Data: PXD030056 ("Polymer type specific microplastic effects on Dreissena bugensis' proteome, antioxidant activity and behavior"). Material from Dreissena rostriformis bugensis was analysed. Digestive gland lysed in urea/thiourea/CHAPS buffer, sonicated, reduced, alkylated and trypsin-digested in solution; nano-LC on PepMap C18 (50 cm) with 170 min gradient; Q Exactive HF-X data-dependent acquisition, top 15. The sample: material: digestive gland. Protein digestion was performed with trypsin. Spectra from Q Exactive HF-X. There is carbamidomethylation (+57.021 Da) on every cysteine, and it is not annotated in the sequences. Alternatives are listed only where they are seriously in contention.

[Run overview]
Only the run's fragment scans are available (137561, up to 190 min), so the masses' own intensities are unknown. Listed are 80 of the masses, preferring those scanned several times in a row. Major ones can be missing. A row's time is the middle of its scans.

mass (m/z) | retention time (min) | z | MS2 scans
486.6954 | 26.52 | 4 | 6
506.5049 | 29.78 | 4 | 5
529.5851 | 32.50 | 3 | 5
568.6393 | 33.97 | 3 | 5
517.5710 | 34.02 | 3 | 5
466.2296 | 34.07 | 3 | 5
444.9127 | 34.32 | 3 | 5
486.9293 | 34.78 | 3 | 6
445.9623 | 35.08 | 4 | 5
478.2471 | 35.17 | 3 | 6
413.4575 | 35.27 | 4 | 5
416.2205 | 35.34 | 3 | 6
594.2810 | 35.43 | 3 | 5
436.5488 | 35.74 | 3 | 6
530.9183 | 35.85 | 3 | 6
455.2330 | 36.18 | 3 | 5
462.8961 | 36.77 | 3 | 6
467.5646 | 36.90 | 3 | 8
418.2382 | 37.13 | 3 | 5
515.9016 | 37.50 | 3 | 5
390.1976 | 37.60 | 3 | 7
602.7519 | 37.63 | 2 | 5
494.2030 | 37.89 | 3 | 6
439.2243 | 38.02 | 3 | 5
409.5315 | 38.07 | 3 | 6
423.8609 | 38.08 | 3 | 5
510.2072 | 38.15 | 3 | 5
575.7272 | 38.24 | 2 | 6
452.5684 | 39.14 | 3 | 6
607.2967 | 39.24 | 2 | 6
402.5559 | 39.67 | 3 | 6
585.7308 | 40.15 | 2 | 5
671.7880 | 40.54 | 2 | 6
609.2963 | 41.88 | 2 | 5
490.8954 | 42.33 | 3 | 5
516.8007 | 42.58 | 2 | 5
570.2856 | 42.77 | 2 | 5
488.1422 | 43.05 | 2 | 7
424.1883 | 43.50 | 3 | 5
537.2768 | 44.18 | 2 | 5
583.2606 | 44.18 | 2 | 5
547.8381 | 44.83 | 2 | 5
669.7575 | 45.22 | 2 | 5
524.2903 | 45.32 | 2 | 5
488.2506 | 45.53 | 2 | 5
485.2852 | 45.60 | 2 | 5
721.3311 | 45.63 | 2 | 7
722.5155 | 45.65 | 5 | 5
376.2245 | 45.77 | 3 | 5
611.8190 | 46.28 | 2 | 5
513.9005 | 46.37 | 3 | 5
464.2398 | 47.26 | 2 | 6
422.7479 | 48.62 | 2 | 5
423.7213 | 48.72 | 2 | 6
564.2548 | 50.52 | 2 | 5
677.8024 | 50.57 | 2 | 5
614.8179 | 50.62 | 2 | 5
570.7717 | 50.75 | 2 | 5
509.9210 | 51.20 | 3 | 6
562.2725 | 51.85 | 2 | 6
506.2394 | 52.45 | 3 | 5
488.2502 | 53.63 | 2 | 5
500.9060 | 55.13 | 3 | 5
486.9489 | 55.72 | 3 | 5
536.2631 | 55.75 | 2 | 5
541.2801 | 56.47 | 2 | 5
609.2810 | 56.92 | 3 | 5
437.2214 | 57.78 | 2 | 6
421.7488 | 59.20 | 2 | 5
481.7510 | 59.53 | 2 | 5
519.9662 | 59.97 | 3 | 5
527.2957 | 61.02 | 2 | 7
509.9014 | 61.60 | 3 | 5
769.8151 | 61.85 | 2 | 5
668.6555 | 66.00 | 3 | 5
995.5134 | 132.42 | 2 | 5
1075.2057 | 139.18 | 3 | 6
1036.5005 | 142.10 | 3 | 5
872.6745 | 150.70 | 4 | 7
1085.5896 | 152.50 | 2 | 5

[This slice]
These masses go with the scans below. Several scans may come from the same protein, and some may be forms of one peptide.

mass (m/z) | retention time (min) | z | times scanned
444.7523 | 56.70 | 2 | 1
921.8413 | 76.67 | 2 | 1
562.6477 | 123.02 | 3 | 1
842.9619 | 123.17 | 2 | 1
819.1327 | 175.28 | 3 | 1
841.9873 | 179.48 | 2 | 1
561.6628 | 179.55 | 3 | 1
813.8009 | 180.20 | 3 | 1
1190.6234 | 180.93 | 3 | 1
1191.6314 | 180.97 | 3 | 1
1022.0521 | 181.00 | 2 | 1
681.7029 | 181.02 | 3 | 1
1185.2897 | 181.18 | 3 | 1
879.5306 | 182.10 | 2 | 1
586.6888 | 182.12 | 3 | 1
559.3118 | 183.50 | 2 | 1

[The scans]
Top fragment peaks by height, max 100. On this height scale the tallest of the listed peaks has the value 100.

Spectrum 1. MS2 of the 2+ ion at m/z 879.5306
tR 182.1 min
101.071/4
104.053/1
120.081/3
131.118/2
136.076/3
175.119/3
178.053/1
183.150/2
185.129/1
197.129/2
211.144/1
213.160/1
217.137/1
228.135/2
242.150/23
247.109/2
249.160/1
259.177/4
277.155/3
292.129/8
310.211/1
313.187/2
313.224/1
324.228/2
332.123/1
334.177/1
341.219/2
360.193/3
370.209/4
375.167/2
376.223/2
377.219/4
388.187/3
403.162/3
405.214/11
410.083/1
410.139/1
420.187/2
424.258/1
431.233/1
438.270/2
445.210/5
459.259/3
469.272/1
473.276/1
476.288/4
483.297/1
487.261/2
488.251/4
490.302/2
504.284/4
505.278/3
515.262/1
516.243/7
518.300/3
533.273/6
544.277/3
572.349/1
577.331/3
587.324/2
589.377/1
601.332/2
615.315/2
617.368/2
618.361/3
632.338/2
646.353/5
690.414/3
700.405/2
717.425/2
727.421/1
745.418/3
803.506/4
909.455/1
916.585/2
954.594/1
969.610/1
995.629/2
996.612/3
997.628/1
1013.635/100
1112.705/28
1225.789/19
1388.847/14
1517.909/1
Identified fragments:
101.071 → a2
136.076 → imm. Y
175.119 → y1
183.150 → PI-CO internal
185.129 → AL internal
197.129 → VP internal
211.144 → PI internal
213.160 → LV internal
242.150 → b3
249.160 → YL-CO internal
277.155 → YL internal
292.129 → QY internal
310.211 → LVP internal
313.187 → ALQ internal
324.228 → PIL internal
370.209 → b4
376.223 → YLV internal
405.214 → LQY internal
459.259 → y4-NH3
473.276 → YLVP internal
476.288 → y4
504.284 → QYLV internal
505.278 → a5
515.262 → b5-H2O
516.243 → b5-NH3
518.300 → LQYL internal
533.273 → b5
577.331 → y5
618.361 → a6
646.353 → b6
690.414 → y6
717.425 → a7
727.421 → b7-H2O
745.418 → b7
803.506 → y7
916.585 → y8
995.629 → y9-H2O
996.612 → y9-NH3
1013.635 → y9
1112.705 → y10
1225.789 → y11
1388.847 → y12
ID: GALQYLVPILLTSLTR
Confidence in the match: 99%
Source protein: Importin N-terminal domain-containing protein (DPMN_172139, A0A9D4IFS8, Dreissena polymorpha)

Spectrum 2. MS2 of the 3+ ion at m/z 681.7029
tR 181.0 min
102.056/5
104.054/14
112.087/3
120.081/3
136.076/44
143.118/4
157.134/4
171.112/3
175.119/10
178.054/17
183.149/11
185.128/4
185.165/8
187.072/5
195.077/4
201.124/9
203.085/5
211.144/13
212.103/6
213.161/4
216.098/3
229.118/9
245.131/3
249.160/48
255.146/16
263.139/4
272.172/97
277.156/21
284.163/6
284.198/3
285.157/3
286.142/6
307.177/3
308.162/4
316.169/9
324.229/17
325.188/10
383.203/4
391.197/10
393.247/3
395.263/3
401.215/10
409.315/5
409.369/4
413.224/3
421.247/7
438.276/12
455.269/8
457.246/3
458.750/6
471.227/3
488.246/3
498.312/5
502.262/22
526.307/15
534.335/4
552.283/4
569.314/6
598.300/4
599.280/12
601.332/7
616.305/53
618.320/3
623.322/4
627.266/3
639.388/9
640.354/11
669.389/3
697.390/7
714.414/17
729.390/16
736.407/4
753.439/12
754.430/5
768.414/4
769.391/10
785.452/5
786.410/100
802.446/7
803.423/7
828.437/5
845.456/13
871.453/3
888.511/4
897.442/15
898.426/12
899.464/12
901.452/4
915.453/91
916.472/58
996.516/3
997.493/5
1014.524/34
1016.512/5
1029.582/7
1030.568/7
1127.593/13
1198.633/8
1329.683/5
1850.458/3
Identified fragments:
102.056 → imm. E
104.054 → imm. M
112.087 → imm. R-NH3
136.076 → imm. Y
143.118 → GL-CO internal
157.134 → AL-CO internal
171.112 → GL internal
175.119 → y1
183.149 → PL-CO internal
185.128 → AL internal
185.165 → LV-CO internal
187.072 → EG internal
201.124 → VE-CO internal
203.085 → MA internal
211.144 → PL internal
212.103 → NP internal
213.161 → LV internal
216.098 → NT internal
229.118 → VE internal
245.131 → LM internal
249.160 → a2
255.146 → y2-NH3
272.172 → y2
277.156 → b2
284.198 → ALV internal
285.157 → GLN internal
286.142 → VEG internal
316.169 → LMA internal
324.229 → PLL internal
325.188 → LNP internal
383.203 → y3-H2O
391.197 → b3
401.215 → y3
455.269 → PLLM internal
471.227 → b4-NH3
488.246 → b4
502.262 → y4
526.307 → PLLMA internal
598.300 → y5-H2O
599.280 → y5-NH3
601.332 → b5
616.305 → y5
639.388 → PLLMAL internal
697.390 → b6-NH3
714.414 → b6
729.390 → y6
769.391 → y7-NH3
786.410 → y7
828.437 → b7-NH3
845.456 → b7
897.442 → y8-H2O
898.426 → y8-NH3
899.464 → b8-NH3
915.453 → y8
996.516 → y9-H2O
997.493 → y9-NH3
1014.524 → y9
1029.582 → b9
1127.593 → y10
1198.633 → y11
1329.683 → y12
ID: YLNPLLMALVEGLNTEPR
Confidence in the match: 99%
Source protein: Importin N-terminal domain-containing protein (DPMN_172139, A0A9D4IFS8, Dreissena polymorpha)

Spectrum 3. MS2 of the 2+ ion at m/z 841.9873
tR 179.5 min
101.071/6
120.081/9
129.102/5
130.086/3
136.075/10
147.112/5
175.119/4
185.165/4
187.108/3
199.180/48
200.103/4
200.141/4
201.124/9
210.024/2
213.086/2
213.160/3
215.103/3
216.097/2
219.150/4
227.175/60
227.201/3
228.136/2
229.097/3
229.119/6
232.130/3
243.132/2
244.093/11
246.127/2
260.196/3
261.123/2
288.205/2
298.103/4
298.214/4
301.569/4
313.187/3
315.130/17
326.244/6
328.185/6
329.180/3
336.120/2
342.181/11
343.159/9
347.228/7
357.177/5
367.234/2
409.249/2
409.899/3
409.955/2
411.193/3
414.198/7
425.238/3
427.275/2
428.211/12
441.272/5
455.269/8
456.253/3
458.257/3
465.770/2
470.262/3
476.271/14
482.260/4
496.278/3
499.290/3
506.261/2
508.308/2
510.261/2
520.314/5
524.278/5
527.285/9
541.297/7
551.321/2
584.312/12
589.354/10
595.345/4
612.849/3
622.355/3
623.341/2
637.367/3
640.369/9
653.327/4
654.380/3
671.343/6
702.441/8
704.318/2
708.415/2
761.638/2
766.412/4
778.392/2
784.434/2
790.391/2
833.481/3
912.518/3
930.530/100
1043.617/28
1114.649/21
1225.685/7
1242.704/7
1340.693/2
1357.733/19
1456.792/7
Identified fragments:
101.071 → imm. Q
129.102 → y1-H2O
130.086 → y1-NH3
147.112 → y1
185.165 → LV-CO internal
187.108 → VD-CO internal
199.180 → a2
200.103 → QA internal
201.124 → SL internal
213.160 → LV internal
215.103 → VD internal
216.097 → DQ-CO internal
227.175 → b2
243.132 → IE internal
244.093 → DQ internal
260.196 → y2
313.187 → QAL internal
315.130 → DQA internal
326.244 → b3
328.185 → LVD internal
342.181 → LPM internal
343.159 → VDQ internal
347.228 → y3
414.198 → VDQA internal
428.211 → DQAL internal
441.272 → b4
455.269 → LPML internal
458.257 → y4-H2O
465.770 → y8 2+
476.271 → y4
551.321 → b5-H2O
584.312 → PMLIE internal
589.354 → y5
612.849 → y11-H2O 2+
622.355 → b6-H2O
623.341 → b6-NH3
640.369 → b6
671.343 → PMLIES internal
702.441 → y6
833.481 → y7
912.518 → y8-H2O
930.530 → y8
1043.617 → y9
1114.649 → y10
1225.685 → y11-NH3
1242.704 → y11
1340.693 → y12-NH3
1357.733 → y12
1456.792 → y13
ID: LLVDQALPMLIESLK
Confidence in the match: 99%
Source protein: Importin N-terminal domain-containing protein (DPMN_172139, A0A9D4IFS8, Dreissena polymorpha)

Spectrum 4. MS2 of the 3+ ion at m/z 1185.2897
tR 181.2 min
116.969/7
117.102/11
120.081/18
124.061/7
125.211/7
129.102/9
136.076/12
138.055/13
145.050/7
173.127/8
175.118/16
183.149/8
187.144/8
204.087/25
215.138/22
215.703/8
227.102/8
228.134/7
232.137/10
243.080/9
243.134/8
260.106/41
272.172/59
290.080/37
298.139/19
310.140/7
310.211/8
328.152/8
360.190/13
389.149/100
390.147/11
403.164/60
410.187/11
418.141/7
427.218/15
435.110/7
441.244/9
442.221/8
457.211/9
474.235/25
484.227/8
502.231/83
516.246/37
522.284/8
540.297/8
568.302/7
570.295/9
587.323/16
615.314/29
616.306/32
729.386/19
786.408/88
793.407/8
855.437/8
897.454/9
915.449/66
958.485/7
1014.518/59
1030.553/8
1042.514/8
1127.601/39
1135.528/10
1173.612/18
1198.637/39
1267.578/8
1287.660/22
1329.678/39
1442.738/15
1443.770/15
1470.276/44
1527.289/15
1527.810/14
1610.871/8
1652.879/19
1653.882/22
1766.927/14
Relative to scan 2, the neutral mass is about 1510.76 Da heavier. Shared peaks include scan 2's y5, y6, y7, y8, y9, y10, y11 and y12.
Identified fragments:
136.076 → imm. Y
175.118 → y1
215.138 → EI-CO internal
227.102 → PE internal
228.134 → IN internal
243.134 → EI internal
260.106 → b2
272.172 → y2
290.080 → CE internal
310.140 → PET-H2O internal
328.152 → PET internal
389.149 → b3
403.164 → CEI internal
427.218 → PETV internal
474.235 → a4
502.231 → b4
516.246 → CEIL internal
540.297 → PETVI internal
587.323 → a5
615.314 → b5
616.306 → y5
729.386 → y6
786.408 → y7
915.449 → y8
1014.518 → y9
1127.601 → y10
1198.637 → y11
1329.678 → y12
1470.276 → y26 2+
1766.927 → y16
ID: VCEILPETVINDKYLNPLLMALVEGLNTEPR
Confidence in the match: 99%
Source protein: Importin N-terminal domain-containing protein (DPMN_172139, A0A9D4IFS8, Dreissena polymorpha)

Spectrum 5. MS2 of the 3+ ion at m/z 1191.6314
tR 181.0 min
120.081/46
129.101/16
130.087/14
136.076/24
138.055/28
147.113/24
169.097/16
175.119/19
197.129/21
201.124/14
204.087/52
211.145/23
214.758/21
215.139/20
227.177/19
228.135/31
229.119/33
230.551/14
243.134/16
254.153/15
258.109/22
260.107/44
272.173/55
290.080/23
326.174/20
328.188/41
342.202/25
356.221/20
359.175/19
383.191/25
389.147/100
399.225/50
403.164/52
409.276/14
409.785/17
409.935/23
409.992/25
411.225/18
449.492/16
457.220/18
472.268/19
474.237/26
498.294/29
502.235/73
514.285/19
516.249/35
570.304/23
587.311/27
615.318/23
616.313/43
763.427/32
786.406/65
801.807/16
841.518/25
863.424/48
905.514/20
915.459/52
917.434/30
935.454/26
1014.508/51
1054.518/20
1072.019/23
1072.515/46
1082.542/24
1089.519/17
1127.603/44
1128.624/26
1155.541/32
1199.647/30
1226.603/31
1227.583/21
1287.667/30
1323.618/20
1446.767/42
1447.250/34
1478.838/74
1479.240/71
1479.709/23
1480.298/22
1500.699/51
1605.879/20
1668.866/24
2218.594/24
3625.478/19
Identified fragments:
136.076 → imm. Y
175.119 → y1
260.107 → b2
272.173 → y2
342.202 → LVE internal
356.221 → EIL internal
389.147 → b3
399.225 → LVEG internal
403.164 → CEI internal
474.237 → a4
502.235 → b4
516.249 → CEIL internal
615.318 → b5
616.313 → y5
786.406 → y7
915.459 → y8
1014.508 → y9
1127.603 → y10
1199.647 → y21-H2O 2+
1668.866 → y15
ID: VCEILPETVINDKYLNPLLM[+15.9949]ALVEGLNTEPR with an M+3 precursor
Confidence in the match: 75%
Other possibilities: anything else, 25%
Source protein: Importin N-terminal domain-containing protein (DPMN_172139, A0A9D4IFS8, Dreissena polymorpha), if the peptide is right

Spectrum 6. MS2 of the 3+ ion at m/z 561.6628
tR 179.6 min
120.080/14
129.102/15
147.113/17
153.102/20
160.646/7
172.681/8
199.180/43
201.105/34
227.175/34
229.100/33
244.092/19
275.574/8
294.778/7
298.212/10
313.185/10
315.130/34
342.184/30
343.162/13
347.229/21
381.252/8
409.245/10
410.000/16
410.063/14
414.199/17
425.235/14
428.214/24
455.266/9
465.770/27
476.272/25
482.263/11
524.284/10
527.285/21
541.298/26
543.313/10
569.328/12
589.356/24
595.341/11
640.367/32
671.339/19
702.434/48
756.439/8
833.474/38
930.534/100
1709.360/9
The same neutral mass as scan 3, in a different charge state and at about the same time. Recurring here: that scan's y1, y3, y4, y5, y6, y7, y8 and y8 2+.
Identified fragments:
129.102 → y1-H2O
147.113 → y1
199.180 → a2
201.105 → PM-CO internal
227.175 → b2
229.100 → PM internal
244.092 → DQ internal
313.185 → QAL internal
315.130 → DQA internal
342.184 → LPM internal
343.162 → VDQ internal
347.229 → y3
414.199 → VDQA internal
428.214 → DQAL internal
455.266 → LPML internal
465.770 → y8 2+
476.272 → y4
569.328 → b5
589.356 → y5
640.367 → b6
671.339 → PMLIES internal
702.434 → y6
833.474 → y7
930.534 → y8
ID: LLVDQALPMLIESLK
Confidence in the match: 99%
Source protein: Importin N-terminal domain-containing protein (DPMN_172139, A0A9D4IFS8, Dreissena polymorpha)

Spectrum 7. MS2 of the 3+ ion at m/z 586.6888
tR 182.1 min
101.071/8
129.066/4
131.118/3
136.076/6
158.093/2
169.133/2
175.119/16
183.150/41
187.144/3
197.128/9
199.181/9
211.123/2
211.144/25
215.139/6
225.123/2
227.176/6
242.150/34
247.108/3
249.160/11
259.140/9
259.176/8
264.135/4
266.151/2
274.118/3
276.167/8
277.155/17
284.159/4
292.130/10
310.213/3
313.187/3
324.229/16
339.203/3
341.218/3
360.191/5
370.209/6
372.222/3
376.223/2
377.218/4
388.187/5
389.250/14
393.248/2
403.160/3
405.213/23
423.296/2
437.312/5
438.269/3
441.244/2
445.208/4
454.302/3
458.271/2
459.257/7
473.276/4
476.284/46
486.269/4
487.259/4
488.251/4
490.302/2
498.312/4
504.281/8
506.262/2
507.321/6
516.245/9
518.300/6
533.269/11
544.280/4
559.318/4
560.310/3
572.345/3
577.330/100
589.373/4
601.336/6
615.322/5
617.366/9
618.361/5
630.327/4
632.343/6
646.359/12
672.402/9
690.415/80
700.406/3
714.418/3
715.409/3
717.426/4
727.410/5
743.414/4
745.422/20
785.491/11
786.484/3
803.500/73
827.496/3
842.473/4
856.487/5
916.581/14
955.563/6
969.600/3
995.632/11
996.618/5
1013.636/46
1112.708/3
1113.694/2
The same neutral mass as scan 1, at another charge and at about the same time. Shared peaks include that scan's y1, y4, y5, y6, y7, y8, y9 and y10.
Identified fragments:
101.071 → a2
129.066 → b2
136.076 → imm. Y
158.093 → y1-NH3
169.133 → VP-CO internal
175.119 → y1
183.150 → PI-CO internal
187.144 → LT-CO internal
197.128 → VP internal
199.181 → IL-CO internal
211.144 → PI internal
215.139 → LT internal
227.176 → IL internal
242.150 → b3
249.160 → YL-CO internal
259.140 → y2-NH3
264.135 → QY-CO internal
276.167 → y2
277.155 → YL internal
292.130 → QY internal
310.213 → LVP internal
313.187 → ALQ internal
324.229 → PIL internal
370.209 → b4
372.222 → y3-NH3
376.223 → YLV internal
389.250 → y3
393.248 → y7-H2O 2+
405.213 → LQY internal
423.296 → LVPI internal
437.312 → PILL internal
458.271 → y4-H2O
459.257 → y4-NH3
473.276 → YLVP internal
476.284 → y4
498.312 → y9-H2O 2+
504.281 → QYLV internal
507.321 → y9 2+
516.245 → b5-NH3
518.300 → LQYL internal
533.269 → b5
559.318 → y5-H2O
560.310 → y5-NH3
577.330 → y5
618.361 → a6
646.359 → b6
672.402 → y6-H2O
690.415 → y6
717.426 → a7
727.410 → b7-H2O
745.422 → b7
785.491 → y7-H2O
803.500 → y7
842.473 → b8
916.581 → y8
955.563 → b9
995.632 → y9-H2O
996.618 → y9-NH3
1013.636 → y9
1112.708 → y10
ID: GALQYLVPILLTSLTR
Confidence in the match: 99%
Source protein: Importin N-terminal domain-containing protein (DPMN_172139, A0A9D4IFS8, Dreissena polymorpha)

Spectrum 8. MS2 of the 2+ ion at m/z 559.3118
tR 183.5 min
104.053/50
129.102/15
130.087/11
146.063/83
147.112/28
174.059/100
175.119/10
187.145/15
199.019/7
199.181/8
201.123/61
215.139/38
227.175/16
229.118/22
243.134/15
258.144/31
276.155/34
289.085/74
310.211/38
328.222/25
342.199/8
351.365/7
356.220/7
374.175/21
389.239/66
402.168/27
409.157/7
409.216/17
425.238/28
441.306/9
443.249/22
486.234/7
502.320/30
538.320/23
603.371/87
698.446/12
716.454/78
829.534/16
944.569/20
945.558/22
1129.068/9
Identified fragments:
104.053 → imm. M
129.102 → y1-H2O
130.087 → y1-NH3
146.063 → a1
147.112 → y1
174.059 → b1
187.145 → LT-CO internal
199.181 → LL-CO internal
201.123 → DL-CO internal
215.139 → LT internal
227.175 → LL internal
229.118 → DL internal
243.134 → LE internal
258.144 → y2-H2O
276.155 → y2
289.085 → b2
310.211 → LLT-H2O internal
328.222 → LLT internal
342.199 → DLL internal
356.220 → ILE internal
374.175 → a3
389.239 → y3
402.168 → b3
441.306 → LLTI internal
443.249 → DLLT internal
502.320 → y4
603.371 → y5
698.446 → y6-H2O
716.454 → y6
829.534 → y7
944.569 → y8
ID: [+42.0106]-MDLLTILEK
Confidence in the match: 99%
Source protein: Importin N-terminal domain-containing protein (DPMN_172139, A0A9D4IFS8, Dreissena polymorpha)

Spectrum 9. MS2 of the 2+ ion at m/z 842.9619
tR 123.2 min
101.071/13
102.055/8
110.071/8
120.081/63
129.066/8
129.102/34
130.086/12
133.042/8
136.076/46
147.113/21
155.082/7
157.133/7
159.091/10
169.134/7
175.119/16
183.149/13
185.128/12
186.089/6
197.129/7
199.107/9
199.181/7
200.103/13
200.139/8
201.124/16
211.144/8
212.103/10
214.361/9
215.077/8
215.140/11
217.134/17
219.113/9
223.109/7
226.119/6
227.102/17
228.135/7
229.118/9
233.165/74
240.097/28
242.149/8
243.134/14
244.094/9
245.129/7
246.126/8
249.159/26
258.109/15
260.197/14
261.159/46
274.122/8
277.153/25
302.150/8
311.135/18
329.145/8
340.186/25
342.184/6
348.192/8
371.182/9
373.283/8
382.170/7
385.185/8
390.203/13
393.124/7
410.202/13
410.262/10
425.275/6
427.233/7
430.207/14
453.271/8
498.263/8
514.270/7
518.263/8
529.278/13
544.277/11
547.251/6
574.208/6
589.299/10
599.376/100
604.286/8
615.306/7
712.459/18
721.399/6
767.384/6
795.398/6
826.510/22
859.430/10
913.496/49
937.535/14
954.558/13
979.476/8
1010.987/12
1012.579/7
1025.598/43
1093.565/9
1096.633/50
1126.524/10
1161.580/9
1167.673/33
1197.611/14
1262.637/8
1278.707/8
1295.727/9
Identified fragments:
101.071 → imm. Q
102.055 → imm. E
120.081 → imm. F
129.102 → y1-H2O
130.086 → y1-NH3
147.113 → y1
233.165 → a2
260.197 → y2
261.159 → b2
311.135 → EQA-H2O internal
329.145 → EQA internal
340.186 → LPE internal
373.283 → y3
385.185 → AAQN internal
390.203 → b3
453.271 → LPEL internal
518.263 → b4
589.299 → b5
599.376 → y5
712.459 → y6
826.510 → y7
859.430 → b8
937.535 → y8-NH3
954.558 → y8
1025.598 → y9
1096.633 → y10
1167.673 → y11
1278.707 → y12-NH3
1295.727 → y12
ID: FLEQAAAQNLPELLK
Confidence in the match: 90%
Source protein: Importin N-terminal domain-containing protein (DPMN_172139, A0A9D4IFS8, Dreissena polymorpha)

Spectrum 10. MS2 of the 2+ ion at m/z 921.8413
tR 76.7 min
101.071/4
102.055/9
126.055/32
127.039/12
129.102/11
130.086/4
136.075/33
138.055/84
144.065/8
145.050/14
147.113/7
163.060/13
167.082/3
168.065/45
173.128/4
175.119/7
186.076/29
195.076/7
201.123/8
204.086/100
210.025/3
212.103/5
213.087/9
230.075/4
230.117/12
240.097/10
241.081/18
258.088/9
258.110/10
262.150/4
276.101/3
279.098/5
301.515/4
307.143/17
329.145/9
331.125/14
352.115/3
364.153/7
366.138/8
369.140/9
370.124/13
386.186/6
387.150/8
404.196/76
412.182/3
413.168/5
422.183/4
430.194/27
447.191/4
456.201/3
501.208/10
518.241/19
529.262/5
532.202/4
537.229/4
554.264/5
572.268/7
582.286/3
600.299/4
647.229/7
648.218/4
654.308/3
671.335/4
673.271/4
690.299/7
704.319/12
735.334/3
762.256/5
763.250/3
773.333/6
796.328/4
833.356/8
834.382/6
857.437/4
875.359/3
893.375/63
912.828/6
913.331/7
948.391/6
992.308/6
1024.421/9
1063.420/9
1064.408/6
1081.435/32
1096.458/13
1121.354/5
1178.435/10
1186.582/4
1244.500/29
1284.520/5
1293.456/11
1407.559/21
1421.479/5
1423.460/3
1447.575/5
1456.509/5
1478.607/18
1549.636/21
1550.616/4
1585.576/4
Identified fragments:
101.071 → a1
102.055 → imm. E
129.102 → y1-H2O
130.086 → y1-NH3
136.075 → imm. Y
147.113 → y1
230.117 → a2
240.097 → b2-H2O
241.081 → b2-NH3
258.110 → b2
307.143 → y2
369.140 → b3-H2O
370.124 → b3-NH3
386.186 → y3-H2O
387.150 → b3
404.196 → y3
501.208 → y4-NH3
518.241 → y4
532.202 → y8 2+
647.229 → y10 2+
648.218 → b5-NH3
704.319 → y5
762.256 → b6-H2O
763.250 → b6-NH3
833.356 → y6
912.828 → parent-H2O 2+
913.331 → parent-NH3 2+
948.391 → y7
992.308 → b8-H2O
1063.420 → y8
1121.354 → b9-H2O
1178.435 → y9
1293.456 → y10
1421.479 → b11-H2O
1456.509 → y11
1585.576 → y12
ID: QEEYDDDDEWNPCK
Confidence in the match: 99%
Source protein: Importin N-terminal domain-containing protein (DPMN_172139, A0A9D4IFS8, Dreissena polymorpha)

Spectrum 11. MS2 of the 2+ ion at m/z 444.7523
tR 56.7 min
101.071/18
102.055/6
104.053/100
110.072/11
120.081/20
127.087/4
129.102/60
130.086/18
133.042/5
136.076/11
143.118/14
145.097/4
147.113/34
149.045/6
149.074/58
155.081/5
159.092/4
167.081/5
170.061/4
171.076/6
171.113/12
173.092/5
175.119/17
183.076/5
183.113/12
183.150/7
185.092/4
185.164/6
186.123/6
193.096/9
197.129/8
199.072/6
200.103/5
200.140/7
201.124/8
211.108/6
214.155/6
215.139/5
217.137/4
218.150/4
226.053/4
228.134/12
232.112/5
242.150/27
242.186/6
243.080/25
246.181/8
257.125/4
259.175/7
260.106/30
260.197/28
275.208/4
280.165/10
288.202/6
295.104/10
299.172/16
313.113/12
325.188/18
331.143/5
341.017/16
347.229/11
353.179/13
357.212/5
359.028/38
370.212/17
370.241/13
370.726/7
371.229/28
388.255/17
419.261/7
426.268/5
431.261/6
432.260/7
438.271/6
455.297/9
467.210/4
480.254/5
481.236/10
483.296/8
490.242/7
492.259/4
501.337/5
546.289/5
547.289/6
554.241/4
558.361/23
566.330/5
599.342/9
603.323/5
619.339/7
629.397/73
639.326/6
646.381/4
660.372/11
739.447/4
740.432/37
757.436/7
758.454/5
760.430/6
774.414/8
Identified fragments:
101.071 → imm. Q
104.053 → imm. M
129.102 → y1-H2O
130.086 → y1-NH3
147.113 → y1
232.112 → a2
242.150 → AGI internal
242.186 → y2-H2O
243.080 → b2-NH3
257.125 → QAG internal
260.106 → b2
260.197 → y2
299.172 → GIQ internal
331.143 → b3
371.229 → y3-NH3
388.255 → y3
501.337 → y4
558.361 → y5
629.397 → y6
740.432 → y7-NH3
ID: MQAGIQLK
Confidence in the match: 99%
Source protein: Importin N-terminal domain-containing protein (DPMN_172139, A0A9D4IFS8, Dreissena polymorpha)

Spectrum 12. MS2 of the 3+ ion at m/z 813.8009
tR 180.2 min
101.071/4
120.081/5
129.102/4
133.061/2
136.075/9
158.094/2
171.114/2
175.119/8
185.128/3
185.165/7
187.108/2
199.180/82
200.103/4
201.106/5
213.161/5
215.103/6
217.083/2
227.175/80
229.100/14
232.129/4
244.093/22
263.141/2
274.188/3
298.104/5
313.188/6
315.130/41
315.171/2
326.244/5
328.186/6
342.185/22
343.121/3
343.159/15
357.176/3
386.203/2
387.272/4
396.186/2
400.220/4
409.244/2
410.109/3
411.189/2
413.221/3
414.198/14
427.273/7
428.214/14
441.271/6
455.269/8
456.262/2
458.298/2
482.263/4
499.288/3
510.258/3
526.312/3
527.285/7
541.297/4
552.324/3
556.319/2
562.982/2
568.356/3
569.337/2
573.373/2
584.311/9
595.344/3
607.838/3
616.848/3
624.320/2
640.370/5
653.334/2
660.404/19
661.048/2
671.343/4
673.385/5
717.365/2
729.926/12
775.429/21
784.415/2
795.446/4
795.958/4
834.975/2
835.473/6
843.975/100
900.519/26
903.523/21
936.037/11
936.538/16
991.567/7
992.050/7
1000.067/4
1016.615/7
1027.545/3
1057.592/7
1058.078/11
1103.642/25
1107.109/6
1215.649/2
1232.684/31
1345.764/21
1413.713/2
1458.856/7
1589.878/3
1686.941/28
Against scan 6, this peptide measures about 756.41 Da heavier. The peaks in common include that scan's b2, b5 and b6. Moved by the same mass: scan 6's y1 to 903.523 (y8 here), y3 to 1103.642 (y10 here), y4 to 1232.684 (y11 here), y5 to 1345.764 (y12 here), y6 to 1458.856 (y13 here).
Identified fragments:
101.071 → imm. Q
158.094 → y1-NH3
175.119 → y1
185.128 → AL internal
185.165 → LV-CO internal
187.108 → SV internal
199.180 → a2
200.103 → QA internal
201.106 → PM-CO internal
213.161 → LV internal
215.103 → VD internal
217.083 → ES internal
227.175 → b2
229.100 → PM internal
244.093 → DQ internal
274.188 → y2
313.188 → QAL internal
315.130 → DQA internal
326.244 → b3
328.186 → LVD internal
342.185 → LPM internal
343.159 → VDQ internal
387.272 → y3
413.221 → ALPM internal
414.198 → VDQA internal
428.214 → DQAL internal
441.271 → b4
455.269 → LPML internal
552.324 → y10 2+
569.337 → b5
573.373 → y5
584.311 → PMLIE internal
607.838 → y11-H2O 2+
616.848 → y11 2+
640.370 → b6
660.404 → y6
671.343 → PMLIES internal
673.385 → y12 2+
729.926 → y13 2+
775.429 → y7
795.446 → y14 2+
834.975 → y15-H2O 2+
835.473 → y15-NH3 2+
843.975 → y15 2+
900.519 → y16 2+
903.523 → y8
936.037 → y17 2+
936.538 → y17 2+ iso1
991.567 → y18-NH3 2+
1000.067 → y18 2+
1016.615 → y9
1057.592 → y19 2+
1103.642 → y10
1107.109 → y20 2+
1215.649 → y11-NH3
1232.684 → y11
1345.764 → y12
1458.856 → y13
1589.878 → y14
1686.941 → y15
ID: LLVDQALPMLIESLKDSSVIVR
Confidence in the match: 99%
Source protein: Importin N-terminal domain-containing protein (DPMN_172139, A0A9D4IFS8, Dreissena polymorpha)

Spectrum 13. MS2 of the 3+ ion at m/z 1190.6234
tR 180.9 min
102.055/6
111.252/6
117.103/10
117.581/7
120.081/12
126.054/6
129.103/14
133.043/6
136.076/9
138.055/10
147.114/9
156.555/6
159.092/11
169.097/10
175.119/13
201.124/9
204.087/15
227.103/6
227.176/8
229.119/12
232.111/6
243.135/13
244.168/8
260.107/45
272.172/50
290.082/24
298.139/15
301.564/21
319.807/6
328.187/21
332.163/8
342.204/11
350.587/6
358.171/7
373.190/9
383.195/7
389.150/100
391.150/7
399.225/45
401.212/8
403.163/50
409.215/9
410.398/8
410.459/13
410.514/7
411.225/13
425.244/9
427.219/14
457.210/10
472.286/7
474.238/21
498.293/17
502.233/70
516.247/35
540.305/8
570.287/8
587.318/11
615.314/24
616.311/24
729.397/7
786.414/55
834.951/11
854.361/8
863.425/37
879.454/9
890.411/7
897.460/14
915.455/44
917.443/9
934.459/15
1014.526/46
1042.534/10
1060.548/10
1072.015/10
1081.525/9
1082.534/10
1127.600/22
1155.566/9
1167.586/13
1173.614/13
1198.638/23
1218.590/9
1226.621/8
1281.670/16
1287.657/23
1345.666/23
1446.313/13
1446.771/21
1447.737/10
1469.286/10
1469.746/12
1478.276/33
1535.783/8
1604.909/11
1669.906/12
Against scan 4, the neutral mass is about 16.00 Da heavier. Recurring here: that scan's y2, y5, y6, y7, y8, y9, y10 and y11. Shifted by that mass, divided by the ion's charge: scan 4's y12 to 1345.666, y26 2+ to 1478.276.
Identified fragments:
102.055 → imm. E
133.043 → imm. C(cam)
136.076 → imm. Y
175.119 → y1
201.124 → TV internal
227.103 → PE internal
227.176 → IL internal
229.119 → VE internal
232.111 → a2
243.135 → EI internal
260.107 → b2
272.172 → y2
290.082 → CE internal
332.163 → LM[+15.9949]A internal
342.204 → LVE internal
358.171 → NDK internal
389.150 → b3
399.225 → LVEG internal
401.212 → y3
403.163 → CEI internal
427.219 → PETV internal
474.238 → a4
502.233 → b4
516.247 → CEIL internal
540.305 → PETVI internal
587.318 → a5
615.314 → b5
616.311 → y5
729.397 → y6
786.414 → y7
834.951 → y15 2+
897.460 → y8-H2O
915.455 → y8
1014.526 → y9
1127.600 → y10
1198.638 → y11
1345.666 → y12
1469.286 → b26-NH3 2+
1469.746 → y26-NH3 2+
1478.276 → y26 2+
1604.909 → y15-CH4SO
ID: VCEILPETVINDKYLNPLLM[+15.9949]ALVEGLNTEPR
Confidence in the match: 99%
Source protein: Importin N-terminal domain-containing protein (DPMN_172139, A0A9D4IFS8, Dreissena polymorpha)

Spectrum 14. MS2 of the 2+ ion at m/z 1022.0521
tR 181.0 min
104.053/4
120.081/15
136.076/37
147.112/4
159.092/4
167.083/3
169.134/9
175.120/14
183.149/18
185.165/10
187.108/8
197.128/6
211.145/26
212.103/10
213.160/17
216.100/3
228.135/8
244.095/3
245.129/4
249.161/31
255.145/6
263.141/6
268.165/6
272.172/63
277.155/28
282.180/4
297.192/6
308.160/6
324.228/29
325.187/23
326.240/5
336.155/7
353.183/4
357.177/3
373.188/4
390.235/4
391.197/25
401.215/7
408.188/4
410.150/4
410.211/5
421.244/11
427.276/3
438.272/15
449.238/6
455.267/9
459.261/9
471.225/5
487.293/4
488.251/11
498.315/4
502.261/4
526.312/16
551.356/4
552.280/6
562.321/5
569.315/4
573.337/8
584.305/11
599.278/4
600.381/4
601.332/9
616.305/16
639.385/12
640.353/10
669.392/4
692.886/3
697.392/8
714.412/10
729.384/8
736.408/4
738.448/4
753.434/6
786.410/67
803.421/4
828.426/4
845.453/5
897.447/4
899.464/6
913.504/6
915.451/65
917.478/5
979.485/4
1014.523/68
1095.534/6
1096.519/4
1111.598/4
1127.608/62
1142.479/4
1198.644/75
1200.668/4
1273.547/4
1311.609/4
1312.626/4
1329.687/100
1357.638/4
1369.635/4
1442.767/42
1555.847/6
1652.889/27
Same neutral mass as scan 2, at another charge and at about the same time. The peaks in common include scan 2's y5, y6, y7, y8, y9, y10, y11 and y12.
Identified fragments:
104.053 → imm. M
136.076 → imm. Y
175.120 → y1
183.149 → PL-CO internal
185.165 → LV-CO internal
211.145 → PL internal
212.103 → NP internal
213.160 → LV internal
216.100 → NT internal
228.135 → LN internal
249.161 → a2
255.145 → y2-NH3
272.172 → y2
277.155 → b2
324.228 → PLL internal
325.187 → LNP internal
373.188 → b3-H2O
391.197 → b3
401.215 → y3
438.272 → LNPL internal
455.267 → PLLM internal
471.225 → b4-NH3
488.251 → b4
502.261 → y4
573.337 → a5
584.305 → b5-NH3
599.278 → y5-NH3
601.332 → b5
616.305 → y5
639.385 → PLLMAL internal
697.392 → b6-NH3
714.412 → b6
729.384 → y6
786.410 → y7
828.426 → b7-NH3
845.453 → b7
897.447 → y8-H2O
899.464 → b8-NH3
915.451 → y8
1014.523 → y9
1127.608 → y10
1198.644 → y11
1329.687 → y12
1442.767 → y13
1555.847 → y14
1652.889 → y15
ID: YLNPLLMALVEGLNTEPR
Confidence in the match: 99%
Source protein: Importin N-terminal domain-containing protein (DPMN_172139, A0A9D4IFS8, Dreissena polymorpha)

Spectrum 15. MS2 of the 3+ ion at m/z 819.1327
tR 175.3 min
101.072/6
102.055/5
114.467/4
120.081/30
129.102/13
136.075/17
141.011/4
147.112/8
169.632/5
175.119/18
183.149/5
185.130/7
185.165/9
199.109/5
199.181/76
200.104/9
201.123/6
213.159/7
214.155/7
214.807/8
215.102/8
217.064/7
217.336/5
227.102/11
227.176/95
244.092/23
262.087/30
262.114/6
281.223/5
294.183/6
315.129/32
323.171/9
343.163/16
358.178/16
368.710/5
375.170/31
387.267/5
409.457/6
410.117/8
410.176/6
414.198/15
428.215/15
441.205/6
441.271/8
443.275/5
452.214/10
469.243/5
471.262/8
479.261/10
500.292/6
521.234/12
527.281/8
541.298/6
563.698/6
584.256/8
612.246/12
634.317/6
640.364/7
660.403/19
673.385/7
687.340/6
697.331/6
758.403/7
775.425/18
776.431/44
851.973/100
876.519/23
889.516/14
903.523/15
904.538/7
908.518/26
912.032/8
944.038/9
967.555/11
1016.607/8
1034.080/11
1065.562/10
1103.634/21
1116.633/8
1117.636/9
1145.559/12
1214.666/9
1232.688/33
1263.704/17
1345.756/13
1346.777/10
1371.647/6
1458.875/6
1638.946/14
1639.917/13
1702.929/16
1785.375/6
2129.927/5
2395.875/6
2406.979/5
Compared with scan 12, this peptide measures about 16.00 Da heavier. Recurring here: scan 12's y7, y8, y9, y10, y11, y12, y12 2+ and y13. Shifted by that mass, divided by the ion's charge: scan 12's y15 to 1702.929, y15 2+ to 851.973, y16 2+ to 908.518, y17 2+ to 944.038.
Identified fragments:
101.072 → imm. Q
102.055 → imm. E
175.119 → y1
185.130 → AL internal
185.165 → LV-CO internal
199.181 → a2
200.104 → QA internal
201.123 → SL internal
213.159 → LV internal
215.102 → VD internal
227.176 → b2
244.092 → DQ internal
315.129 → DQA internal
343.163 → VDQ internal
358.178 → LPM[+15.9949] internal
387.267 → y3
414.198 → VDQA internal
428.215 → DQAL internal
441.271 → b4
471.262 → LPM[+15.9949]L internal
500.292 → y9-NH3 2+
640.364 → b6
660.403 → y6
673.385 → y12 2+
687.340 → PM[+15.9949]LIES internal
758.403 → y7-NH3
775.425 → y7
851.973 → y15 2+
876.519 → y16-CH4SO 2+
903.523 → y8
908.518 → y16 2+
912.032 → y17-CH4SO 2+
944.038 → y17 2+
1016.607 → y9
1065.562 → y19 2+
1103.634 → y10
1214.666 → y11-H2O
1232.688 → y11
1345.756 → y12
1458.875 → y13
1638.946 → y15-CH4SO
1702.929 → y15
ID: LLVDQALPM[+15.9949]LIESLKDSSVIVR
Confidence in the match: 99%
Source protein: Importin N-terminal domain-containing protein (DPMN_172139, A0A9D4IFS8, Dreissena polymorpha)

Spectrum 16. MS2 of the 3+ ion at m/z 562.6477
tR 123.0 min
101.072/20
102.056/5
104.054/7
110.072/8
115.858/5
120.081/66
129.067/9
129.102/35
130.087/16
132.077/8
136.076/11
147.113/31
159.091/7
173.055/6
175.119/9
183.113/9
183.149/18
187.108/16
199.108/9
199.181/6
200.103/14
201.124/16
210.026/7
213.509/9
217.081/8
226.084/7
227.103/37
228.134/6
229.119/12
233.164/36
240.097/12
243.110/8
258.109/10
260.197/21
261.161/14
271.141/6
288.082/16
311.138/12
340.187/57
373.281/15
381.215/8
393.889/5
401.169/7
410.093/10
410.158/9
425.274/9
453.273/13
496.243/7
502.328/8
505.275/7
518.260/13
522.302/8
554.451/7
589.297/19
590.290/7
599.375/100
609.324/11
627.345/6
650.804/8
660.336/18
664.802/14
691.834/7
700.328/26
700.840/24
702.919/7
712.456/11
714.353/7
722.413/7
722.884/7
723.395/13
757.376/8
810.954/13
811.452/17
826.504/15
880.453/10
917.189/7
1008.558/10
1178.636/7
Identified fragments:
101.072 → imm. Q
102.056 → imm. E
120.081 → imm. F
129.102 → y1-H2O
130.087 → y1-NH3
147.113 → y1
233.164 → a2
260.197 → y2
261.161 → b2
271.141 → QAA internal
340.187 → LPE internal
373.281 → y3
453.273 → LPEL internal
502.328 → y4
518.260 → b4
589.297 → b5
599.375 → y5
660.336 → b6
712.456 → y6
714.353 → b7-NH3
826.504 → y7
ID: FLEQAAAQNLPELLK with an M+1 precursor
Confidence in the match: 99%
Source protein: Importin N-terminal domain-containing protein (DPMN_172139, A0A9D4IFS8, Dreissena polymorpha)

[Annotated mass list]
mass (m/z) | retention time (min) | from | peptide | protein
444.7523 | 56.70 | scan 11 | MQAGIQLK | Importin N-terminal domain-containing protein (A0A9D4IFS8)
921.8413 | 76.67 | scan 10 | QEEYDDDDEWNPCK | Importin N-terminal domain-containing protein (A0A9D4IFS8)
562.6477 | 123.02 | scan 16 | FLEQAAAQNLPELLK with an M+1 precursor | Importin N-terminal domain-containing protein (A0A9D4IFS8)
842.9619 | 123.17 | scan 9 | FLEQAAAQNLPELLK | Importin N-terminal domain-containing protein (A0A9D4IFS8)
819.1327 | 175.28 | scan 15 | LLVDQALPM[+15.9949]LIESLKDSSVIVR | Importin N-terminal domain-containing protein (A0A9D4IFS8)
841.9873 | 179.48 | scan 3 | LLVDQALPMLIESLK | Importin N-terminal domain-containing protein (A0A9D4IFS8)
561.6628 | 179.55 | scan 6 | LLVDQALPMLIESLK | Importin N-terminal domain-containing protein (A0A9D4IFS8)
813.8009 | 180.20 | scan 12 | LLVDQALPMLIESLKDSSVIVR | Importin N-terminal domain-containing protein (A0A9D4IFS8)
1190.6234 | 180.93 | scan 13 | VCEILPETVINDKYLNPLLM[+15.9949]ALVEGLNTEPR | Importin N-terminal domain-containing protein (A0A9D4IFS8)
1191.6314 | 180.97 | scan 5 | VCEILPETVINDKYLNPLLM[+15.9949]ALVEGLNTEPR with an M+3 precursor (uncertain) | Importin N-terminal domain-containing protein (A0A9D4IFS8), if the peptide is right
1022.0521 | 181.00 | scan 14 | YLNPLLMALVEGLNTEPR | Importin N-terminal domain-containing protein (A0A9D4IFS8)
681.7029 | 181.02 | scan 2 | YLNPLLMALVEGLNTEPR | Importin N-terminal domain-containing protein (A0A9D4IFS8)
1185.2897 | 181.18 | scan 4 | VCEILPETVINDKYLNPLLMALVEGLNTEPR | Importin N-terminal domain-containing protein (A0A9D4IFS8)
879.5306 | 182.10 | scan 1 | GALQYLVPILLTSLTR | Importin N-terminal domain-containing protein (A0A9D4IFS8)
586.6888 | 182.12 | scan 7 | GALQYLVPILLTSLTR | Importin N-terminal domain-containing protein (A0A9D4IFS8)
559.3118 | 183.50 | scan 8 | [+42.0106]-MDLLTILEK | Importin N-terminal domain-containing protein (A0A9D4IFS8)

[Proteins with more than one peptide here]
- Scans 1, 2, 3, 4, 6, 7, 8, 9, 10, 11, 12, 13, 14, 15 and 16: 9 peptides of Importin N-terminal domain-containing protein (DPMN_172139, A0A9D4IFS8, Dreissena polymorpha). These scans cover residues 1-9, 24-38, 55-62, 317-346, 404-425 and 435-465 of its 879 residues. Scan 5 may belong here too.